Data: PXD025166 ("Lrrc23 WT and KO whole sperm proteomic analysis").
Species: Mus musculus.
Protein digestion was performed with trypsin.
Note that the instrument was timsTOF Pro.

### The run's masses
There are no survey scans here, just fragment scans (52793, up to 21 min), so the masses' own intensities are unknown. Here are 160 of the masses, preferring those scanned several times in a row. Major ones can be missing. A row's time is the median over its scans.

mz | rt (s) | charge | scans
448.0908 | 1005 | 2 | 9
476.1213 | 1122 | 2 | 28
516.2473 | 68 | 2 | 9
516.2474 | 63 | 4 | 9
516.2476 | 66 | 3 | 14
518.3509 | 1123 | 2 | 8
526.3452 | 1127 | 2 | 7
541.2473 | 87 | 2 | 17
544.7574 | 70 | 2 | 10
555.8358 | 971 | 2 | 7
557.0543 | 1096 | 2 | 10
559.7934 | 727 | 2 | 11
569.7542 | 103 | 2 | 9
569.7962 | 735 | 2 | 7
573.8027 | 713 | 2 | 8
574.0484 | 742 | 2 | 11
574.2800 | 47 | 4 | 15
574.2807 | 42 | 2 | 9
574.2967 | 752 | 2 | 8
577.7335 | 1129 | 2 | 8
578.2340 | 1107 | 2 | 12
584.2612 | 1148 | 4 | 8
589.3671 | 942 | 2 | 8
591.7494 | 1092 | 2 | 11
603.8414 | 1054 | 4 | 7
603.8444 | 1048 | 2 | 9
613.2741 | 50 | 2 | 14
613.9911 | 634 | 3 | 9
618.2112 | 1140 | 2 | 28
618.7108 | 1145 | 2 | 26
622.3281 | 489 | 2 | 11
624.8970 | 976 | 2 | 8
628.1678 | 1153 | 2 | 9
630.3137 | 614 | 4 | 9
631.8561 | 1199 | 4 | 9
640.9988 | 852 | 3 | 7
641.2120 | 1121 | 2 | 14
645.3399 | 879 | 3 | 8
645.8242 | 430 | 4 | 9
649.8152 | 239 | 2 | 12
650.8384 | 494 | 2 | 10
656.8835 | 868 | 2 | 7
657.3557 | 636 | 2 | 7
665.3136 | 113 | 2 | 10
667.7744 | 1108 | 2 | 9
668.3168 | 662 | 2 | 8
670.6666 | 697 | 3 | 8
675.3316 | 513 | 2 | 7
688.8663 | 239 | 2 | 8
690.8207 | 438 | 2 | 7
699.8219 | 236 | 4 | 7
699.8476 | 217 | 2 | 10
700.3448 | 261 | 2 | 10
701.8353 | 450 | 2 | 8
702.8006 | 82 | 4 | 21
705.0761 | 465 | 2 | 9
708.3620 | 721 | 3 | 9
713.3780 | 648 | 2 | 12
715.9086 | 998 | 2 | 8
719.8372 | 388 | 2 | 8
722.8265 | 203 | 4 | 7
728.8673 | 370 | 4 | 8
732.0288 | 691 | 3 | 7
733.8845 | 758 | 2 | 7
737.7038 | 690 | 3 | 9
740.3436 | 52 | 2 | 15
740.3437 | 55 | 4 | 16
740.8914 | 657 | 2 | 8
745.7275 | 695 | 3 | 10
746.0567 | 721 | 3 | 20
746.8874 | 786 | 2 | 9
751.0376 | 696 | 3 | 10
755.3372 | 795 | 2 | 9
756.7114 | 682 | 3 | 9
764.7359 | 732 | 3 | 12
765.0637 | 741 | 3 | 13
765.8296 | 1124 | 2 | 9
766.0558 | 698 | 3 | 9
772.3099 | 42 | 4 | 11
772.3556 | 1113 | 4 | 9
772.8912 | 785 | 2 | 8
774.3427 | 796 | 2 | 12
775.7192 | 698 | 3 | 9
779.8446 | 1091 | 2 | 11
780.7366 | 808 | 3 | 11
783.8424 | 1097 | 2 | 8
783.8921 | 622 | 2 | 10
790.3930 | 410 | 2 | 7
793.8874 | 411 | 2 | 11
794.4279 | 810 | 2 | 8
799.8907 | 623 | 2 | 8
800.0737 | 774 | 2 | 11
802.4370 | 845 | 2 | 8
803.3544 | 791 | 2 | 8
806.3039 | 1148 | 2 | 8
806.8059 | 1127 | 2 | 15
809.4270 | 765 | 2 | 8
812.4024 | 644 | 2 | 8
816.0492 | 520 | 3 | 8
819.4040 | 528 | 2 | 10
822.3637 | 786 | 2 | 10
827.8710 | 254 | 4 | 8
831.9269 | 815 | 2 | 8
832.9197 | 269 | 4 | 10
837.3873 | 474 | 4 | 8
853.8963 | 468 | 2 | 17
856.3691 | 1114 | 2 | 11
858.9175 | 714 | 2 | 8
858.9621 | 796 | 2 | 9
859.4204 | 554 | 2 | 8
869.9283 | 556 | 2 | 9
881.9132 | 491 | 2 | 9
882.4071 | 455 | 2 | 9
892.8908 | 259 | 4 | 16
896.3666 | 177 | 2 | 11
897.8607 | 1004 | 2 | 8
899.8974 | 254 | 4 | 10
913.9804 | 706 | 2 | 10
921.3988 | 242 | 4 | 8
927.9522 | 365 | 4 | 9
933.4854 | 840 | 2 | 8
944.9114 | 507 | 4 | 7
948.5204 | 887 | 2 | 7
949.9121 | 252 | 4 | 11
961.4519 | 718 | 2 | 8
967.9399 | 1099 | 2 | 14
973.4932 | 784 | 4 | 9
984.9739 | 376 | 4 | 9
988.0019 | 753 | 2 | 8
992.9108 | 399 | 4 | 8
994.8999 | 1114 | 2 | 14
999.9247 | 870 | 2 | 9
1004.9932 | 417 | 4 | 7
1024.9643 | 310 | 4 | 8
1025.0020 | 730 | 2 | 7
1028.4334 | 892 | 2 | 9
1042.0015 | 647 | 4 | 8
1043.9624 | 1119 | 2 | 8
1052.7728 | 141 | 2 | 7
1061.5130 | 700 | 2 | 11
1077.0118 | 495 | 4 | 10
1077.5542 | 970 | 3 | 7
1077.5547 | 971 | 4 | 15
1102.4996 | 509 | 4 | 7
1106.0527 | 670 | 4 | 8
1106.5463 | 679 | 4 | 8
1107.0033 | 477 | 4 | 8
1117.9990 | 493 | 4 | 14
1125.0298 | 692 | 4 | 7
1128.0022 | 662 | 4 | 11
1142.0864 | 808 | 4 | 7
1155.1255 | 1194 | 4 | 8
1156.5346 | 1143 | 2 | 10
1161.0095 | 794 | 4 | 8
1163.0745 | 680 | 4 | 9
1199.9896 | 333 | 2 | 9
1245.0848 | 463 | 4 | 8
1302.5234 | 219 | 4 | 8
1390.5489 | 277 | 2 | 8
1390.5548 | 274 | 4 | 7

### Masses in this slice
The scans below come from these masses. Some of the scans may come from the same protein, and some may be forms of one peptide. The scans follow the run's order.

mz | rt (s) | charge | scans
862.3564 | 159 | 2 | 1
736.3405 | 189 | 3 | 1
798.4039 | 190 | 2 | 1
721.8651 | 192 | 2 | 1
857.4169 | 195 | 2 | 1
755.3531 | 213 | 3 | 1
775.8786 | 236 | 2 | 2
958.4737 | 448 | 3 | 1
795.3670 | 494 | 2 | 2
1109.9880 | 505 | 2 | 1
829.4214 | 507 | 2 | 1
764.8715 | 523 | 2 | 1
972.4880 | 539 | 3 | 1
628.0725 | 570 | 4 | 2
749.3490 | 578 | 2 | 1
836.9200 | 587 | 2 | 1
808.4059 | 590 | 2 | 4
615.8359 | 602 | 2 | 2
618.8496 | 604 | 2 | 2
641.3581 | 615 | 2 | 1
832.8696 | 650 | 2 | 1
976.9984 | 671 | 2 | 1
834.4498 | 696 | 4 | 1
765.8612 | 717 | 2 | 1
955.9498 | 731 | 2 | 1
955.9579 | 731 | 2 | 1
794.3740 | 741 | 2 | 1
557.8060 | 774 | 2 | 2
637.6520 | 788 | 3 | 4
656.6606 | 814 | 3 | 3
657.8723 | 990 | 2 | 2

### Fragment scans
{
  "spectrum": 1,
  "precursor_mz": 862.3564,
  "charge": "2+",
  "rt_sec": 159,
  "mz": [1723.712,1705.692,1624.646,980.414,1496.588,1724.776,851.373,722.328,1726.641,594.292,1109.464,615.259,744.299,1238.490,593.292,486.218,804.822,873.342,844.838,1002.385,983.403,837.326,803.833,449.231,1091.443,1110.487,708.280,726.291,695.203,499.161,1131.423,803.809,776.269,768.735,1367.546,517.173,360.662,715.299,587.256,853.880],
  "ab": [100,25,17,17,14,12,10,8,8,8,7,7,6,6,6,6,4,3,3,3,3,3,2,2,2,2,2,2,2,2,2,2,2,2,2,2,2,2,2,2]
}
Best candidate: VQEEEEEEEGSNTSK (99%)
Source protein: Choline/ethanolamine transporter FLVCR2 (Flvcr2, Q91X85)
Identified fragments:
ion	m/z
y4	449.231
y6	593.292
y7	722.328
y8	851.373
y9	980.414
y10	1109.464
y11	1238.490
y12	1367.546
y13	1496.588
y14	1624.646
b4	486.218
b5	615.259
b6	744.299
b7	873.342
b8	1002.385
b9	1131.423
y10-18	1091.443
y14-18^2+	803.833
b6-18	726.291
p	1723.712
int EEEE	517.173

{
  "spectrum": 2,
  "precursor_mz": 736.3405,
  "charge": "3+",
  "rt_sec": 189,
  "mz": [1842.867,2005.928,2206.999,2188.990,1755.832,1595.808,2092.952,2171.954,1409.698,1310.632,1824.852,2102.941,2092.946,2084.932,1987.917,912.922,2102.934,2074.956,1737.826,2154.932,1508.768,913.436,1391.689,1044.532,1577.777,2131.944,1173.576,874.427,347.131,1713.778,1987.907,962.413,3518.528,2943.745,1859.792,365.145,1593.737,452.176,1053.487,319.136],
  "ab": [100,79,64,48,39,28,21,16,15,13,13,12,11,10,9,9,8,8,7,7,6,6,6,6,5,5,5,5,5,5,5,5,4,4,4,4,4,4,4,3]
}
Best candidate: NSYSC(+57.02)SVVHEGLHNHHTTK (99%)
Source protein: Immunoglobulin heavy constant gamma 2A (Ighg2a, P01865) (or a close relative)
Identified fragments:
ion	m/z
y7	874.427
y9	1044.532
y10	1173.576
y11	1310.632
y12	1409.698
y13	1508.768
y14	1595.808
y15	1755.832
y16	1842.867
y17	2005.928
y18	2092.952
b3	365.145
b4	452.176
y12-18	1391.689
y14-18	1577.777
y15-18	1737.826
y16-18	1824.852
y16-18^2+	912.922
y17-18	1987.917
y18-18	2074.956
b3-18	347.131
p	2206.999

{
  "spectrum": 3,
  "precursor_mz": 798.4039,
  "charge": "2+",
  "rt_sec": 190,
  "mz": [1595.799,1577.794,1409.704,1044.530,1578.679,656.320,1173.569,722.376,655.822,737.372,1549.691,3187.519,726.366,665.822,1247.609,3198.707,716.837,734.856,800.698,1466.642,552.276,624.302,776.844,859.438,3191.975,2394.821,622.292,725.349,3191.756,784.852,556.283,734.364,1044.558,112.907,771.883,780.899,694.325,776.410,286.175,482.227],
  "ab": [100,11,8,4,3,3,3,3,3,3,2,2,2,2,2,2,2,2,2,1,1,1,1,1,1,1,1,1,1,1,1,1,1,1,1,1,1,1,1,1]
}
Relative to scan 2, the neutral mass is about 611.21 Da lighter. The peaks in common include scan 2's y9, y10 and y12.
Best candidate: SVVHEGLHNHHTTK (99%)
Source protein: Immunoglobulin heavy constant gamma 2A (Ighg2a, P01865) (or a close relative)
Identified fragments:
ion	m/z
y6	737.372
y9	1044.530
y10	1173.569
y11^2+	655.822
y12	1409.704
b3	286.175
b5	552.276
b7	722.376
b8	859.438
b11	1247.609
b11^2+	624.302
b13^2+	725.349
b12-18^2+	665.822
b13-17^2+	716.837
p	1595.799
y11^2+ 13C	656.320

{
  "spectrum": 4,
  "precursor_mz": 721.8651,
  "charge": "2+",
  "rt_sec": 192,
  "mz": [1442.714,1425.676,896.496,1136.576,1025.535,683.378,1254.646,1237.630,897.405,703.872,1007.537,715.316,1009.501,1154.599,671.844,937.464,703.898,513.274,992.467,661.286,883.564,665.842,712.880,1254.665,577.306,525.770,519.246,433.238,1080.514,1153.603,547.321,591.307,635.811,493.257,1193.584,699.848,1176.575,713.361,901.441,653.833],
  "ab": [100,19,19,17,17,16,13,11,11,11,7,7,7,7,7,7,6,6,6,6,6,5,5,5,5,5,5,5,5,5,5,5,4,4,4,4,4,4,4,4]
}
Best candidate: TSTQENVHLSQAK (99%)
Source protein: Membrane-bound glycerophospholipid O-acyltransferase 2 (Mboat2, Q8R3I2)
Identified fragments:
ion	m/z
y4	433.238
y6	683.378
y8	896.496
y9	1025.535
y9^2+	513.274
y10	1153.603
y10^2+	577.306
y11	1254.646
b6	661.286
b8	897.405
y9-18	1007.537
y10-17	1136.576
y11-17	1237.630
b9-18	992.467
b10-17	1080.514
p-17^2+	713.361

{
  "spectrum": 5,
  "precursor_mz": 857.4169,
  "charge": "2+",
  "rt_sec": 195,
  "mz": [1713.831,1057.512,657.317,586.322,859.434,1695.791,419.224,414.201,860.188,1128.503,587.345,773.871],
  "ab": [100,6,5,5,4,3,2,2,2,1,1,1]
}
Best candidate: PAASDSKPSSAEPAPSSK (60%); alternatively something else (40%)
Source protein: Brain acid soluble protein 1 (Basp1, Q91XV3), if the peptide is right
Identified fragments:
ion	m/z
y6	586.322
y11	1057.512
b7	657.317
b12	1128.503
p	1713.831

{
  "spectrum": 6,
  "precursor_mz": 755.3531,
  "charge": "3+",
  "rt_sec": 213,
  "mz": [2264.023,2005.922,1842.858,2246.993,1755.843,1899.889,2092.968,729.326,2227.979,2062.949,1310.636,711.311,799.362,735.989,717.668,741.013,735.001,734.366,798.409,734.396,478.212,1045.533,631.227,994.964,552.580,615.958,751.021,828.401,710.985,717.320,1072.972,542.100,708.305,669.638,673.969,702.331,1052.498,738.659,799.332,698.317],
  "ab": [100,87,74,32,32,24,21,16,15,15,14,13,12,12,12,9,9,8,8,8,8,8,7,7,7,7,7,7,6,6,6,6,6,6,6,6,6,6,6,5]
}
Best candidate: (+57.02)-NSYSC(+57.02)SVVHEGLHNHHTTK (25%); alternatively something else (75%)
Source protein: Immunoglobulin heavy constant gamma 2A (Ighg2a, P01865) (or a close relative), if the peptide is right
Identified fragments:
ion	m/z
y11	1310.636
y14^2+	798.409
y15	1755.843
y16	1842.858
y17	2005.922
y18	2092.968
y17-17^2+	994.964
p	2264.023

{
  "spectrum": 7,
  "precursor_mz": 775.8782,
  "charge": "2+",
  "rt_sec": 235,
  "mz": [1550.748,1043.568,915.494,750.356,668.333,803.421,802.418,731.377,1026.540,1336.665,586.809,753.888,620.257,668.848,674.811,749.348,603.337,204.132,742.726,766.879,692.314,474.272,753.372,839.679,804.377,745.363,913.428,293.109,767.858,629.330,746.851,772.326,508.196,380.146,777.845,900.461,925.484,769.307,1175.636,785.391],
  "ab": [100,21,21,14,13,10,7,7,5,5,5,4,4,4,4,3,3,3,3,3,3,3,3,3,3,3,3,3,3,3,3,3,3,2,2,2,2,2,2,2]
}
Best candidate: unknown

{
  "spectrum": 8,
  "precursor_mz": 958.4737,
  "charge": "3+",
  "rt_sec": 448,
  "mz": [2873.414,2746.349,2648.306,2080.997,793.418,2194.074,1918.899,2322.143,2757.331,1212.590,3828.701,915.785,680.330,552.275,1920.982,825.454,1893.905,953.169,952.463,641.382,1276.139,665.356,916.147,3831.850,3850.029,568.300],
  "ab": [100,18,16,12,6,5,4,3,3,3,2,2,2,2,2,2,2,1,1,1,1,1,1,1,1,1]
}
Best candidate: (+57.02)-APPQTQLPSGASSGTGSASATHGGAPLPGTR (35%); alternatively something else (65%)
Source protein: Large proline-rich protein BAG6 (Bag6, Q9Z1R2), if the peptide is right
Identified fragments:
ion	m/z
y9	825.454
y24	2080.997
y25	2194.074
y26	2322.143
y28^2+	1276.139
y29	2648.306
y30^3+	915.785
b5	552.275
b6	680.330
b7	793.418
b21-18	1893.905
p-18^3+	952.463
p	2873.414
int PPQTQL	665.356

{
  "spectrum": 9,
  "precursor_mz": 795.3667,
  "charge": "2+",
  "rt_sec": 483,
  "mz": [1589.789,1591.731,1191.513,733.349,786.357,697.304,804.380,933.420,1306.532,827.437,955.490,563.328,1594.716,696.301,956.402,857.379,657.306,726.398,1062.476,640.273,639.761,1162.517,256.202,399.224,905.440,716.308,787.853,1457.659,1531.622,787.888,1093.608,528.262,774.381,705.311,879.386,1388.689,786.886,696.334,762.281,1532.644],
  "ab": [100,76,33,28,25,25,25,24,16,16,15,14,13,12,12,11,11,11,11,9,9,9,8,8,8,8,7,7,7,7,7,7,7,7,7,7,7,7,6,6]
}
Best candidate: (+57.02)-LLDEEEATDNDLR (70%); alternatively something else (30%)
Source protein: Programmed cell death 6-interacting protein (Pdcd6ip, Q9WU78), if the peptide is right
Identified fragments:
ion	m/z
y6	733.349
y7	804.380
y8	933.420
y9	1062.476
y10	1191.513
y11	1306.532
b3	399.224
b4	528.262
b5	657.306
b6	786.357
b7	857.379
y6-17	716.308
a2	256.202

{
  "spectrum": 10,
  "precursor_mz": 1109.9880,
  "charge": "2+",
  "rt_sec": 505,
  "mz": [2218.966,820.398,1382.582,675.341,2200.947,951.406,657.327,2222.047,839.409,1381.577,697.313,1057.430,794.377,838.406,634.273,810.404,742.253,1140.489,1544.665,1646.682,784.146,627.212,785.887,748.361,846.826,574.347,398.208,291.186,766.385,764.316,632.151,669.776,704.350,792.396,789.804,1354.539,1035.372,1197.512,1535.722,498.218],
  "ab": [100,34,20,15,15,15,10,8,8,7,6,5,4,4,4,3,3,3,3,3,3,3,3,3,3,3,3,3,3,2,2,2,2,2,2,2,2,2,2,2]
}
Best candidate: (+57.02)-FIQQTYPSGGEEQAQYC(+57.02)R (40%); alternatively something else (60%)
Source protein: Programmed cell death 6-interacting protein (Pdcd6ip, Q9WU78), if the peptide is right
Identified fragments:
ion	m/z
y3	498.218
y5	697.313
y9	1140.489
y10	1197.512
y12	1381.577
y13	1544.665
y16^2+	951.406
b5	675.341
b6	838.406
y13-17^2+	764.316
b5-18	657.327
b6-18	820.398

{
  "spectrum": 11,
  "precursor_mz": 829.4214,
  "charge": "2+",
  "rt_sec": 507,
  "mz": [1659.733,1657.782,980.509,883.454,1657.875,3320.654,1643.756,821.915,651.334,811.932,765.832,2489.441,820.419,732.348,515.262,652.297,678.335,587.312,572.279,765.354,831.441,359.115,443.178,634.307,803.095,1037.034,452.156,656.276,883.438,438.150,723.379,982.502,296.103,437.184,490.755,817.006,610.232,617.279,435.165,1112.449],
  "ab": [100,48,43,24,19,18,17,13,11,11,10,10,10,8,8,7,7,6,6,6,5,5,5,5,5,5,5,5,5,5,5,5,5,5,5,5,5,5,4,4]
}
Best candidate: LLQC(+57.02)YPPPED(+57.02)AAVK (20%); alternatively LLQC(+57.02)YPPPE(+57.02)DAAVK (20%); alternatively something else (60%)
Too few site-determining ions to place the modification firmly.
Source protein: AP-2 complex subunit alpha-1 (Ap2a1, P17426), if the peptide is right
Identified fragments under the best match:
ion	m/z
y8	883.454
y9	980.509
y9^2+	490.755
y10^2+	572.279
y11^2+	652.297
b4	515.262
b5	678.335
p-18^2+	820.419
int QC(+57.02)Y	452.156

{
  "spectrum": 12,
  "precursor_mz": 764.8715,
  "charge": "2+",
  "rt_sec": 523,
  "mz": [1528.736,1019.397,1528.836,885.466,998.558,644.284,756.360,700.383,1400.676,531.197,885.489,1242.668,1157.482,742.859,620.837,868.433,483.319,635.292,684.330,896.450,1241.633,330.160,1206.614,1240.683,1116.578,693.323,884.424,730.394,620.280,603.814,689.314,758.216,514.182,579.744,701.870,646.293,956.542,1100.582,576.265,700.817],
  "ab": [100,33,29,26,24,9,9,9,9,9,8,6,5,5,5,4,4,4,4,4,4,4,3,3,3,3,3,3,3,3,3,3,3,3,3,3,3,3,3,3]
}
Best candidate: (+57.02)-AC(+57.02)NQLGQFLQHR (40%); alternatively something else (60%)
Source protein: AP-2 complex subunit alpha-1 (Ap2a1, P17426) (or a close relative), if the peptide is right
Identified fragments:
ion	m/z
y5	700.383
y7	885.466
y8	998.558
y10^2+	620.837
y11	1400.676
b4	531.197
b5	644.284
y7-17	868.433
p-17^2+	756.360
p	1528.736

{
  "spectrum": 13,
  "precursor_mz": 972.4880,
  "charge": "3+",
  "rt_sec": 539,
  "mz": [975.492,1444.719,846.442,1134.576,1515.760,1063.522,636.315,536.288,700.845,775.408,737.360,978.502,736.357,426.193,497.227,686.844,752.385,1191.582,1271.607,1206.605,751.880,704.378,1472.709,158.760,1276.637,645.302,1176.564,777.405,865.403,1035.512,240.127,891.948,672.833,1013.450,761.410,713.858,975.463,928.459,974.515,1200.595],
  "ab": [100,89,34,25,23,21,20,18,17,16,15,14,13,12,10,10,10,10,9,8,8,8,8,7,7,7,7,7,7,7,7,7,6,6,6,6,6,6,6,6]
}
Best candidate: (+57.02)-APAPAAPAAAEPQAEAPAAAASSEQSVAVKE (25%); alternatively something else (75%)
Source protein: Brain acid soluble protein 1 (Basp1, Q91XV3), if the peptide is right
Identified fragments:
ion	m/z
y10	1063.522
y11	1134.576
y13	1276.637
y15	1444.719
y16	1515.760
y21^2+	1035.512
b6	536.288
b8	704.378
b9	775.408
b10	846.442
b11	975.492
b13	1200.595
y15-18^2+	713.858

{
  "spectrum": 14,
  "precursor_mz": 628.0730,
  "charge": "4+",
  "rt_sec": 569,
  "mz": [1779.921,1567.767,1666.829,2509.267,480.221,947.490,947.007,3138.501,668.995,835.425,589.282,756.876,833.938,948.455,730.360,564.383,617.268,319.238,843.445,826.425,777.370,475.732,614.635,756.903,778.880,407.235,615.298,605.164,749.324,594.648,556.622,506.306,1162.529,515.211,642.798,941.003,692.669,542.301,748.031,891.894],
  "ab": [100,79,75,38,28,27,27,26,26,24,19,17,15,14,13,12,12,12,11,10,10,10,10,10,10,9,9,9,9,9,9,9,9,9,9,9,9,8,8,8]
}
Best candidate: (+57.02)-HDVAHLIVGHRPGENEGQAFLR (20%); alternatively H(+57.02)DVAHLIVGHRPGENEGQAFLR (10%); alternatively something else (70%)
Too few site-determining ions to place the modification firmly.
Source protein: Disintegrin and metalloproteinase domain-containing protein 1b (Adam1b, Q8R534) (or a close relative), if the peptide is right
Identified fragments under the best match:
ion	m/z
y4	506.306
y14	1567.767
y15	1666.829
y16	1779.921
y17^2+	947.007
b4	480.221
b5	617.268
b6	730.360
b7	843.445
a5	589.282
p	2509.267

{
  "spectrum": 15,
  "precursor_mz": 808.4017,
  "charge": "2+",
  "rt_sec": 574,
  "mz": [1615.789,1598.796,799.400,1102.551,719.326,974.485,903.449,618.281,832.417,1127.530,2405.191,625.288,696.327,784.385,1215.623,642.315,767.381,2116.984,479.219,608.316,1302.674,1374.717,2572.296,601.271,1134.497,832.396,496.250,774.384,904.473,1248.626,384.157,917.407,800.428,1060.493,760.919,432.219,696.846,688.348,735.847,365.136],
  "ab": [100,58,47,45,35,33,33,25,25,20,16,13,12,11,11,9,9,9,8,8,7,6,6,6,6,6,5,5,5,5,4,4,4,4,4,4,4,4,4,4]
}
Best candidate: QNASLQAAITDAEQR (99%)
Identified fragments:
ion	m/z
y3	432.219
y5	618.281
y6	719.326
y7	832.417
y8	903.449
y9	974.485
y10	1102.551
y11	1215.623
y11^2+	608.316
y12	1302.674
b6	642.315
b8	784.385
b4-17	384.157
b5-18	496.250
b6-17	625.288
b7-17	696.327
p-18^2+	799.400
p	1615.789

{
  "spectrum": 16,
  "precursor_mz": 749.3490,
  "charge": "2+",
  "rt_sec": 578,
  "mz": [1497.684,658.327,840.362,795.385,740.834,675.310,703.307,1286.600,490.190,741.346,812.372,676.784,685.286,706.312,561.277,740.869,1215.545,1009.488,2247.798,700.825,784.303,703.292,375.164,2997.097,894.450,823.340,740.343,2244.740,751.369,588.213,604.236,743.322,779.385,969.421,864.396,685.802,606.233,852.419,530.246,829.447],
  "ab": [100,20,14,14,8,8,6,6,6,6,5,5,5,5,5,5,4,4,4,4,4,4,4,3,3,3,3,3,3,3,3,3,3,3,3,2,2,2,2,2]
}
Best candidate: PNYDNVHPNYHK (99%)
Source protein: Eukaryotic translation initiation factor 3 subunit L (Eif3l, Q8QZY1)
Identified fragments:
ion	m/z
y4	561.277
y5	658.327
y6	795.385
y7	894.450
y10	1286.600
y11^2+	700.825
b3	375.164
b4	490.190
b5	604.236
b6	703.307
b7	840.362
b6-18	685.286
b7-17	823.340
a6	675.310
a7	812.372
p-18^2+	740.343
p-17^2+	740.834
p	1497.684

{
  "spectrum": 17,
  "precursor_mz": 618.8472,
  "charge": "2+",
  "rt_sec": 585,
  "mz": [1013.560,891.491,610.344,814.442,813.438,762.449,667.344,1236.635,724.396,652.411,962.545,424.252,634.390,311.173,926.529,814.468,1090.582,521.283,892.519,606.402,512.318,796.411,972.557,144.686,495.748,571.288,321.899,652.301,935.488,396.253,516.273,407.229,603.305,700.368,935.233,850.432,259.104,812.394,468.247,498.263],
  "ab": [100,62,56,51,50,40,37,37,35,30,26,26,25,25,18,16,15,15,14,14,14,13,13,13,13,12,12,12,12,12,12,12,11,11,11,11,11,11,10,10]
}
Best candidate: no confident match

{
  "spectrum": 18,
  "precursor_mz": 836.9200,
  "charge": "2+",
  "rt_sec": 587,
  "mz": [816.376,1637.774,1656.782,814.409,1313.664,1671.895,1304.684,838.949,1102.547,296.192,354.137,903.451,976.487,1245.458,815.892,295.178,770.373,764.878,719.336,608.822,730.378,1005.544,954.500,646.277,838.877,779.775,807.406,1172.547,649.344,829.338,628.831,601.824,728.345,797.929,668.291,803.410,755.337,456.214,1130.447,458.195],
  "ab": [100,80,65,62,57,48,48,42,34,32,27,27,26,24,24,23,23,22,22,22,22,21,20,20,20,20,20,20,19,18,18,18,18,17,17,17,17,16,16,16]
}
Best candidate: (+57.02)-QNASLQAAITDAEQR (25%); alternatively something else (75%)
Identified fragments:
ion	m/z
y6	719.336
y8	903.451
y10	1102.547
b4	458.195
b7	770.373
b9	954.500
y7-18	814.409
b3-17	354.137

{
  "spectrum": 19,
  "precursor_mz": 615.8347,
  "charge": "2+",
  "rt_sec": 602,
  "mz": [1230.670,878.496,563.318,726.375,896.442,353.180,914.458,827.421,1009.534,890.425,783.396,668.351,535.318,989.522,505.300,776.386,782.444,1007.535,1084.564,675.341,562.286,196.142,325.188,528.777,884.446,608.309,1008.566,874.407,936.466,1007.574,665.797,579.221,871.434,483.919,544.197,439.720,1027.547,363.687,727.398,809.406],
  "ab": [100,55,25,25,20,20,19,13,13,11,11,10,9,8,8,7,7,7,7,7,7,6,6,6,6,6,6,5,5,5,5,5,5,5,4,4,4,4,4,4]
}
Best candidate: QLE(-18.01)PIYTSLGK (65%); alternatively something else (35%)
Source protein: Protein disulfide-isomerase A4 (Pdia4, P08003), if the peptide is right
Identified fragments:
ion	m/z
y5	505.300
y6	668.351
y8	878.496
y9	989.522
b3	353.180
b5	563.318
b6	726.375
b7	827.421
b8	914.458
b9	1027.547
b10	1084.564
b7-18	809.406
b8-18	896.442
b9-18	1009.534
a3	325.188
a5	535.318
p	1230.670
int PIYTS	562.286

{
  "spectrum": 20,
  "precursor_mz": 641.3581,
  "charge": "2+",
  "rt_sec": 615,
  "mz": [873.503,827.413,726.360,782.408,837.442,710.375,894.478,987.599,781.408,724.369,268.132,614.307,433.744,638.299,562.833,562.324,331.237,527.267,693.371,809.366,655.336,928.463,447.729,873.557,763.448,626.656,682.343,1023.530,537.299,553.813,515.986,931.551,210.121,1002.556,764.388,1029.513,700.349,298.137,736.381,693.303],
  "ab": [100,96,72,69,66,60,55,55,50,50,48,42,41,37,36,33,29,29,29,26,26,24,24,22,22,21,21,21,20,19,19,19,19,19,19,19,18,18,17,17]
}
Best candidate: (+57.02)-THIDTVINALK (80%); alternatively something else (20%)
Source protein: AP-2 complex subunit alpha-1 (Ap2a1, P17426), if the peptide is right
Identified fragments:
ion	m/z
y3	331.237
y8	873.503
y10^2+	562.324
b6	724.369
b7	837.442
y10-17^2+	553.813

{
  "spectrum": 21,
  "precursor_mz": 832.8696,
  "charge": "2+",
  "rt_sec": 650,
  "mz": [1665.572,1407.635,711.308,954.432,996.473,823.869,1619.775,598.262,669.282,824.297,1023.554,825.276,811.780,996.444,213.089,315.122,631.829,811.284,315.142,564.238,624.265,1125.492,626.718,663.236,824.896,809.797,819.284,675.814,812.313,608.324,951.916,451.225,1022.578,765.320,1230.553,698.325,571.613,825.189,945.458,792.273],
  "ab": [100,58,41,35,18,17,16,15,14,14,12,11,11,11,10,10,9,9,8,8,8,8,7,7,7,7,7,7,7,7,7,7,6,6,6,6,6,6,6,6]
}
Best candidate: (+57.02)-AEGPQEWVFQEC(+57.02)K (65%); alternatively AE(+57.02)GPQEWVFQEC(+57.02)K (5%); alternatively something else (30%)
Too few site-determining ions to place the modification firmly.
Source protein: Insulin-degrading enzyme (Ide, Q9JHR7), if the peptide is right
Identified fragments under the best match:
ion	m/z
y4	564.238
y5	711.308
y7	996.473
y8	1125.492
y10^2+	675.814
y11	1407.635
b6	669.282
b8	954.432
p-18^2+	823.869

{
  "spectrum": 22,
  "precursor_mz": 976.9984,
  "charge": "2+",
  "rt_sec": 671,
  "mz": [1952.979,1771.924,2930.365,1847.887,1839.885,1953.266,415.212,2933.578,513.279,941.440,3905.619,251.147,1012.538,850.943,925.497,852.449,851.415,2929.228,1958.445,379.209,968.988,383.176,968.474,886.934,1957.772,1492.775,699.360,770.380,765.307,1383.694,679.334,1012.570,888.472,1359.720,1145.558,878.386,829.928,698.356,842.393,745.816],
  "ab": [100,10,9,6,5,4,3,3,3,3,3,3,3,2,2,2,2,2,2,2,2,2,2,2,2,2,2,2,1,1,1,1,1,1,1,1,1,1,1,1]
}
Best candidate: IHYVGQNEPELLVAHAY (99%)
Source protein: Heme oxygenase 2 (Hmox2, O70252)
Identified fragments:
ion	m/z
y9	1012.538
y12	1383.694
y14^2+	770.380
y16	1839.885
b2	251.147
b4	513.279
b6	698.356
b8	941.440
b13	1492.775
b15^2+	850.943
b16	1771.924
p-17^2+	968.474
p	1952.979

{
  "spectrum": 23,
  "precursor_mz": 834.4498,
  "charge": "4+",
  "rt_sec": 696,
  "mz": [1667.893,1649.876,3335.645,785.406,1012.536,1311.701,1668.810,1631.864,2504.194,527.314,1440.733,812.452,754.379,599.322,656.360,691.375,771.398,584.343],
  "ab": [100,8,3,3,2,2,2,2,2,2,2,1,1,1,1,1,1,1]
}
Best candidate: not identified

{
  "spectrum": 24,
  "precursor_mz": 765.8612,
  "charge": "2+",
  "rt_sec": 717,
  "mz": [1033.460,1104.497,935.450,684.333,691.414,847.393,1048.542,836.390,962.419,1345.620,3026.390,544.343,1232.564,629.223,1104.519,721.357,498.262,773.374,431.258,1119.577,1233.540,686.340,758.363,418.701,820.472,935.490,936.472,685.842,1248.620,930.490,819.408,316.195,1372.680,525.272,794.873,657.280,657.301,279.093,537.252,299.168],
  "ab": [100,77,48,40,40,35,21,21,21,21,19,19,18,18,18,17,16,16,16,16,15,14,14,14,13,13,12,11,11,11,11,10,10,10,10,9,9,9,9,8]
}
Best candidate: LANQAADYFGDAFK (90%)
Source protein: Programmed cell death 6-interacting protein (Pdcd6ip, Q9WU78)
Identified fragments:
ion	m/z
y8	962.419
y9	1033.460
y10	1104.497
y11	1232.564
b3	299.168
b5	498.262
b7	684.333
b8	847.393

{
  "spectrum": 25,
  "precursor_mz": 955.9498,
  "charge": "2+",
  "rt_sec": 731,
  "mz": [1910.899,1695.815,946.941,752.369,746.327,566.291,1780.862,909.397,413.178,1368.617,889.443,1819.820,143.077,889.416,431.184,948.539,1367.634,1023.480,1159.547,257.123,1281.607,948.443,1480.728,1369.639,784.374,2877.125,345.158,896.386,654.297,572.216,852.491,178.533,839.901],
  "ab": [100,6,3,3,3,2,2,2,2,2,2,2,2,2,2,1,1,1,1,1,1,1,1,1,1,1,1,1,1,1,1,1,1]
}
Best candidate: (+57.02)-ASQSISDYLHWYQQK (70%); alternatively something else (30%)
Source protein: B2 12-1 anti-human butyrylcholinesterase (BChE) light chain variable region (A0A0M4KPD8), if the peptide is right
Identified fragments:
ion	m/z
y4	566.291
y5	752.369
y6	889.443
y10	1367.634
y11	1480.728
y12^2+	784.374
y13	1695.815
b4	431.184
b7	746.327
b8	909.397
b10	1159.547
y13-17^2+	839.901
b4-18	413.178
p-18^2+	946.941
p	1910.899

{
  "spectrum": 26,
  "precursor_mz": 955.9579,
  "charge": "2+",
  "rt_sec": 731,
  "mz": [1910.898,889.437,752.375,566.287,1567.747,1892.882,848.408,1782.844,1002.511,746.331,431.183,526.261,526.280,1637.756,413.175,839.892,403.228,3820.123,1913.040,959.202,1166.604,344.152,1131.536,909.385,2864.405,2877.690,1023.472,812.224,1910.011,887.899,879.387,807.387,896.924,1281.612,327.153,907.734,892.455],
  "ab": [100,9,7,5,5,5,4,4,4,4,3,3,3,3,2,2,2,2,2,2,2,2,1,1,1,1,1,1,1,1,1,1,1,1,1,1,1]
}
Best candidate: (+57.02)-ASQSISDYLHWYQQK (90%)
Source protein: B2 12-1 anti-human butyrylcholinesterase (BChE) light chain variable region (A0A0M4KPD8)
Identified fragments:
ion	m/z
y3	403.228
y4	566.287
y5	752.375
y6	889.437
y7	1002.511
y12	1567.747
y13^2+	848.408
y14	1782.844
b3	344.152
b4	431.183
b7	746.331
b8	909.385
y13-17^2+	839.892
b4-18	413.175
b5-18	526.261
p	1910.898

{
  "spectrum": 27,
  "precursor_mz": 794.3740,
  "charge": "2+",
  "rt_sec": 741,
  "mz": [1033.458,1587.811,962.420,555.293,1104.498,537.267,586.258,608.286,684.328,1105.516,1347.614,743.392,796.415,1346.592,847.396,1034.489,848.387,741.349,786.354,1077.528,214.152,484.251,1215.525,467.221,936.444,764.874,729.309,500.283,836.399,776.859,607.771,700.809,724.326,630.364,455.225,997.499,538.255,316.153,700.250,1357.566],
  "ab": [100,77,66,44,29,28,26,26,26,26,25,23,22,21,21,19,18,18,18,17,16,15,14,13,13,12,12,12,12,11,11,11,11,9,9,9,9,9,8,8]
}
Relative to scan 24, this peptide measures about 57.03 Da heavier. Shared peaks include that scan's y8, y9 and y10. Shifted by that mass: scan 24's b5 to 555.293, b7 to 741.349.
Best candidate: (+57.02)-LANQAADYFGDAFK (65%); alternatively something else (35%)
Source protein: Programmed cell death 6-interacting protein (Pdcd6ip, Q9WU78), if the peptide is right
Identified fragments:
ion	m/z
y5	537.267
y6	684.328
y7	847.396
y8	962.420
y9	1033.458
y10	1104.498
y12	1346.592
b4	484.251
b5	555.293
b7	741.349
y11-17	1215.525
y11-18^2+	607.771
y13-17^2+	700.809
b4-17	467.221
b5-17	538.255
b7-17	724.326
a2	214.152

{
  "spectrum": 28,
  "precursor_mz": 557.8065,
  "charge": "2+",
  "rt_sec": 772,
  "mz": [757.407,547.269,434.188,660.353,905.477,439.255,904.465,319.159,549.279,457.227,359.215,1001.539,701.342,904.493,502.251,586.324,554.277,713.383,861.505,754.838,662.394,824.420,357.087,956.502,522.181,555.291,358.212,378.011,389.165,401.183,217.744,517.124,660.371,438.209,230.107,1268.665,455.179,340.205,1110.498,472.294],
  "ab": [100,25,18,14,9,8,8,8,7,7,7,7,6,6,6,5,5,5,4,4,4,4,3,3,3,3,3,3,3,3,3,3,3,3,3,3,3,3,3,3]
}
Best candidate: LPFPIIDD(+57.02)K (70%); alternatively something else (30%)
Source protein: Peroxiredoxin-6 (Prdx6, O08709), if the peptide is right
Identified fragments:
ion	m/z
y2	319.159
y3	434.188
y4	547.269
y5	660.353
y6	757.407
y7	904.465
y8	1001.539
b3	358.212
b3-18	340.205
int PIID	439.255

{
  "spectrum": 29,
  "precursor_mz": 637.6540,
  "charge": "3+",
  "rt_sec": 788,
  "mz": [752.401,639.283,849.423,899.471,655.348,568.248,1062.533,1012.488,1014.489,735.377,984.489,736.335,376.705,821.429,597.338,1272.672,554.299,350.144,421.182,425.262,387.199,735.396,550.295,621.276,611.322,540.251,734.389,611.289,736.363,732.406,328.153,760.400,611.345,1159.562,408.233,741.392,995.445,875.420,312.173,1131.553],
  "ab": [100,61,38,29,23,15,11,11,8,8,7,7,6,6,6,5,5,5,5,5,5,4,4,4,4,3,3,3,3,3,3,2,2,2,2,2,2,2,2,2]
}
Best candidate: DHPAFAPLYFPTELHR (99%)
Source protein: Heme oxygenase 2 (Hmox2, O70252)
Identified fragments:
ion	m/z
y2	312.173
y3	425.262
y4	554.299
y5	655.348
y6	752.401
y6^2+	376.705
y7	899.471
y8	1062.533
y10	1272.672
b3	350.144
b4	421.182
b5	568.248
b6	639.283
b7	736.335
b8	849.423
b9	1012.488
b10	1159.562
y3-17	408.233
y6-18	734.389
y6-17	735.377
y14-17^2+	821.429
b6-18	621.276
a5	540.251
a6	611.289
a9	984.489
a10	1131.553
int PAFA	387.199
int PAFAPL	597.338

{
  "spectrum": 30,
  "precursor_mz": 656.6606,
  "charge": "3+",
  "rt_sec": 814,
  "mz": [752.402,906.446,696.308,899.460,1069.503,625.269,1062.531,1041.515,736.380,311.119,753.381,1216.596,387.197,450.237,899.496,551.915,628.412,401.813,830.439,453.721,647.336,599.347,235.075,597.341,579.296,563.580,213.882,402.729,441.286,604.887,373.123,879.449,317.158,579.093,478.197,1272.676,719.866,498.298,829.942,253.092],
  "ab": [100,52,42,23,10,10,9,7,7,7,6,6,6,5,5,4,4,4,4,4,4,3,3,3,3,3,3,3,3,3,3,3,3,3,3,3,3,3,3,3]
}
Best candidate: unidentified

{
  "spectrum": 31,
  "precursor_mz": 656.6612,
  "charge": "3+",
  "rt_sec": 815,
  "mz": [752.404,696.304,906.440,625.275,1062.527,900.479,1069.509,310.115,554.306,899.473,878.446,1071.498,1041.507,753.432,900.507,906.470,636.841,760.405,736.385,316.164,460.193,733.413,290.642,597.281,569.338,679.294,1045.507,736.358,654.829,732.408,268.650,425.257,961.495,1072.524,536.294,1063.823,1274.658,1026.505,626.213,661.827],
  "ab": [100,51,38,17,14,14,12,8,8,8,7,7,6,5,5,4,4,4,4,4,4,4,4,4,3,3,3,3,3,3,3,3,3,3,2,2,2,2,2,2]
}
Compared with scan 29, this peptide measures about 57.02 Da heavier. Shared peaks include scan 29's y3, y4, y6, y7 and y8. Shifted by that mass: scan 29's b5 to 625.275, b6 to 696.304, b8 to 906.440, b9 to 1069.509.
Best candidate: (+57.02)-DHPAFAPLYFPTELHR (50%); alternatively DH(+57.02)PAFAPLYFPTELHR (15%); alternatively D(+57.02)HPAFAPLYFPTELHR (5%); alternatively something else (30%)
Too few site-determining ions to place the modification firmly.
Source protein: Heme oxygenase 2 (Hmox2, O70252), if the peptide is right
Identified fragments under the best match:
ion	m/z
y3	425.257
y4	554.306
y6	752.404
y7	899.473
y8	1062.527
y10^2+	636.841
b2	310.115
b5	625.275
b6	696.304
b8	906.440
b9	1069.509
y4-18	536.294
y4-18^2+	268.650
y8-17	1045.507
b4-18	460.193
a5	597.281
a8	878.446
a9	1041.507
int PAF	316.164

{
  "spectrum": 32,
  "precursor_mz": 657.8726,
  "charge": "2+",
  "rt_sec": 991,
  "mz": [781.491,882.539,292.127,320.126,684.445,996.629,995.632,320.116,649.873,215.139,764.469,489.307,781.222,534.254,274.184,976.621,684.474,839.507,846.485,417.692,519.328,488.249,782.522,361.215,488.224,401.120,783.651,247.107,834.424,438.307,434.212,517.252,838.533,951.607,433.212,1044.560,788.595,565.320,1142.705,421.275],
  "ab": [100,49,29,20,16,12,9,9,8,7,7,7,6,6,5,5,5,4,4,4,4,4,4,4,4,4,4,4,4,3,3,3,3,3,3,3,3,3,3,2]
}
Best candidate: (+57.02)-DFLTPPLLSVR (75%); alternatively D(+57.02)FLTPPLLSVR (15%)
Too few site-determining ions to place the modification firmly.
Source protein: AP-2 complex subunit alpha-1 (Ap2a1, P17426)
Identified fragments under the best match:
ion	m/z
y2	274.184
y3	361.215
y6	684.445
y7	781.491
y8	882.539
y9	995.632
y10	1142.705
b2	320.126
b3	433.212
b4	534.254
y7-17	764.469
y9-18^2+	489.307
a2	292.127
int LT	215.139

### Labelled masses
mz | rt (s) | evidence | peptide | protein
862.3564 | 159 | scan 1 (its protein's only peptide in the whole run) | VQEEEEEEEGSNTSK | Flvcr2 (rests on one peptide)
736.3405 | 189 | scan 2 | NSYSC(+57.02)SVVHEGLHNHHTTK | Ighg2a (or a close relative)
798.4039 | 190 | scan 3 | SVVHEGLHNHHTTK | Ighg2a (or a close relative)
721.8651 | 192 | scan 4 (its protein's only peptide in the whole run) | TSTQENVHLSQAK | Mboat2 (rests on one peptide)
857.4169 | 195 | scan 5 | PAASDSKPSSAEPAPSSK (uncertain) | Basp1, if the peptide is right
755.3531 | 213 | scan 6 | (+57.02)-NSYSC(+57.02)SVVHEGLHNHHTTK (only a guess) | Ighg2a (or a close relative), if the peptide is right
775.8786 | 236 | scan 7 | unknown | -
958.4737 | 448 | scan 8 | (+57.02)-APPQTQLPSGASSGTGSASATHGGAPLPGTR (only a guess) | Bag6, if the peptide is right
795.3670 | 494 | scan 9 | (+57.02)-LLDEEEATDNDLR (uncertain) | Pdcd6ip, if the peptide is right
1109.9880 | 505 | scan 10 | (+57.02)-FIQQTYPSGGEEQAQYC(+57.02)R (only a guess) | Pdcd6ip, if the peptide is right
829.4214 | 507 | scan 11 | LLQC(+57.02)YPPPED(+57.02)AAVK (only a guess) | Ap2a1, if the peptide is right
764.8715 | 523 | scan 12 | (+57.02)-AC(+57.02)NQLGQFLQHR (only a guess) | Ap2a1 (or a close relative), if the peptide is right
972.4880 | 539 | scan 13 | (+57.02)-APAPAAPAAAEPQAEAPAAAASSEQSVAVKE (only a guess) | Basp1, if the peptide is right
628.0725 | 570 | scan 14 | (+57.02)-HDVAHLIVGHRPGENEGQAFLR (only a guess) | Adam1b (or a close relative), if the peptide is right
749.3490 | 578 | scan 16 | PNYDNVHPNYHK | Eif3l
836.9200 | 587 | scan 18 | (+57.02)-QNASLQAAITDAEQR (only a guess) | -
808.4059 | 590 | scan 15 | QNASLQAAITDAEQR | -
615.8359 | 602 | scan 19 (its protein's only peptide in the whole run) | QLE(-18.01)PIYTSLGK (uncertain) | Pdia4, if the peptide is right (rests on one peptide)
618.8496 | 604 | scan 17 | unknown | -
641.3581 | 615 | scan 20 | (+57.02)-THIDTVINALK (uncertain) | Ap2a1, if the peptide is right
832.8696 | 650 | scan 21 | (+57.02)-AEGPQEWVFQEC(+57.02)K (uncertain) | Ide, if the peptide is right
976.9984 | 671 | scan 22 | IHYVGQNEPELLVAHAY | Hmox2
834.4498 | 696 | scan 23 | unknown | -
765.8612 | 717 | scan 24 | LANQAADYFGDAFK | Pdcd6ip
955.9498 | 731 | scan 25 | (+57.02)-ASQSISDYLHWYQQK (uncertain) | B2 12-1 anti-human butyrylcholinesterase (BChE) light chain variable region (A0A0M4KPD8), if the peptide is right
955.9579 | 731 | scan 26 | (+57.02)-ASQSISDYLHWYQQK | B2 12-1 anti-human butyrylcholinesterase (BChE) light chain variable region (A0A0M4KPD8)
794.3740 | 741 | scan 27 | (+57.02)-LANQAADYFGDAFK (uncertain) | Pdcd6ip, if the peptide is right
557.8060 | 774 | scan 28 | LPFPIIDD(+57.02)K (uncertain) | Prdx6, if the peptide is right
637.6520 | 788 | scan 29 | DHPAFAPLYFPTELHR | Hmox2
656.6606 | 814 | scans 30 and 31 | (+57.02)-DHPAFAPLYFPTELHR (uncertain) | Hmox2, if the peptide is right
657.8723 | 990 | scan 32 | (+57.02)-DFLTPPLLSVR (site uncertain) | Ap2a1

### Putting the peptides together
- Scans 2 and 3: 2 peptides of Immunoglobulin heavy constant gamma 2A (Ighg2a, P01865). These scans cover residues 303-321 of its 398 residues. Each could also come from a close relative. Scan 6 may belong here too.
- Scans 22 and 29: 2 peptides of Heme oxygenase 2 (Hmox2, O70252). These scans cover residues 89-104 and 137-153 of its 315 residues. Scan 31 may belong here too.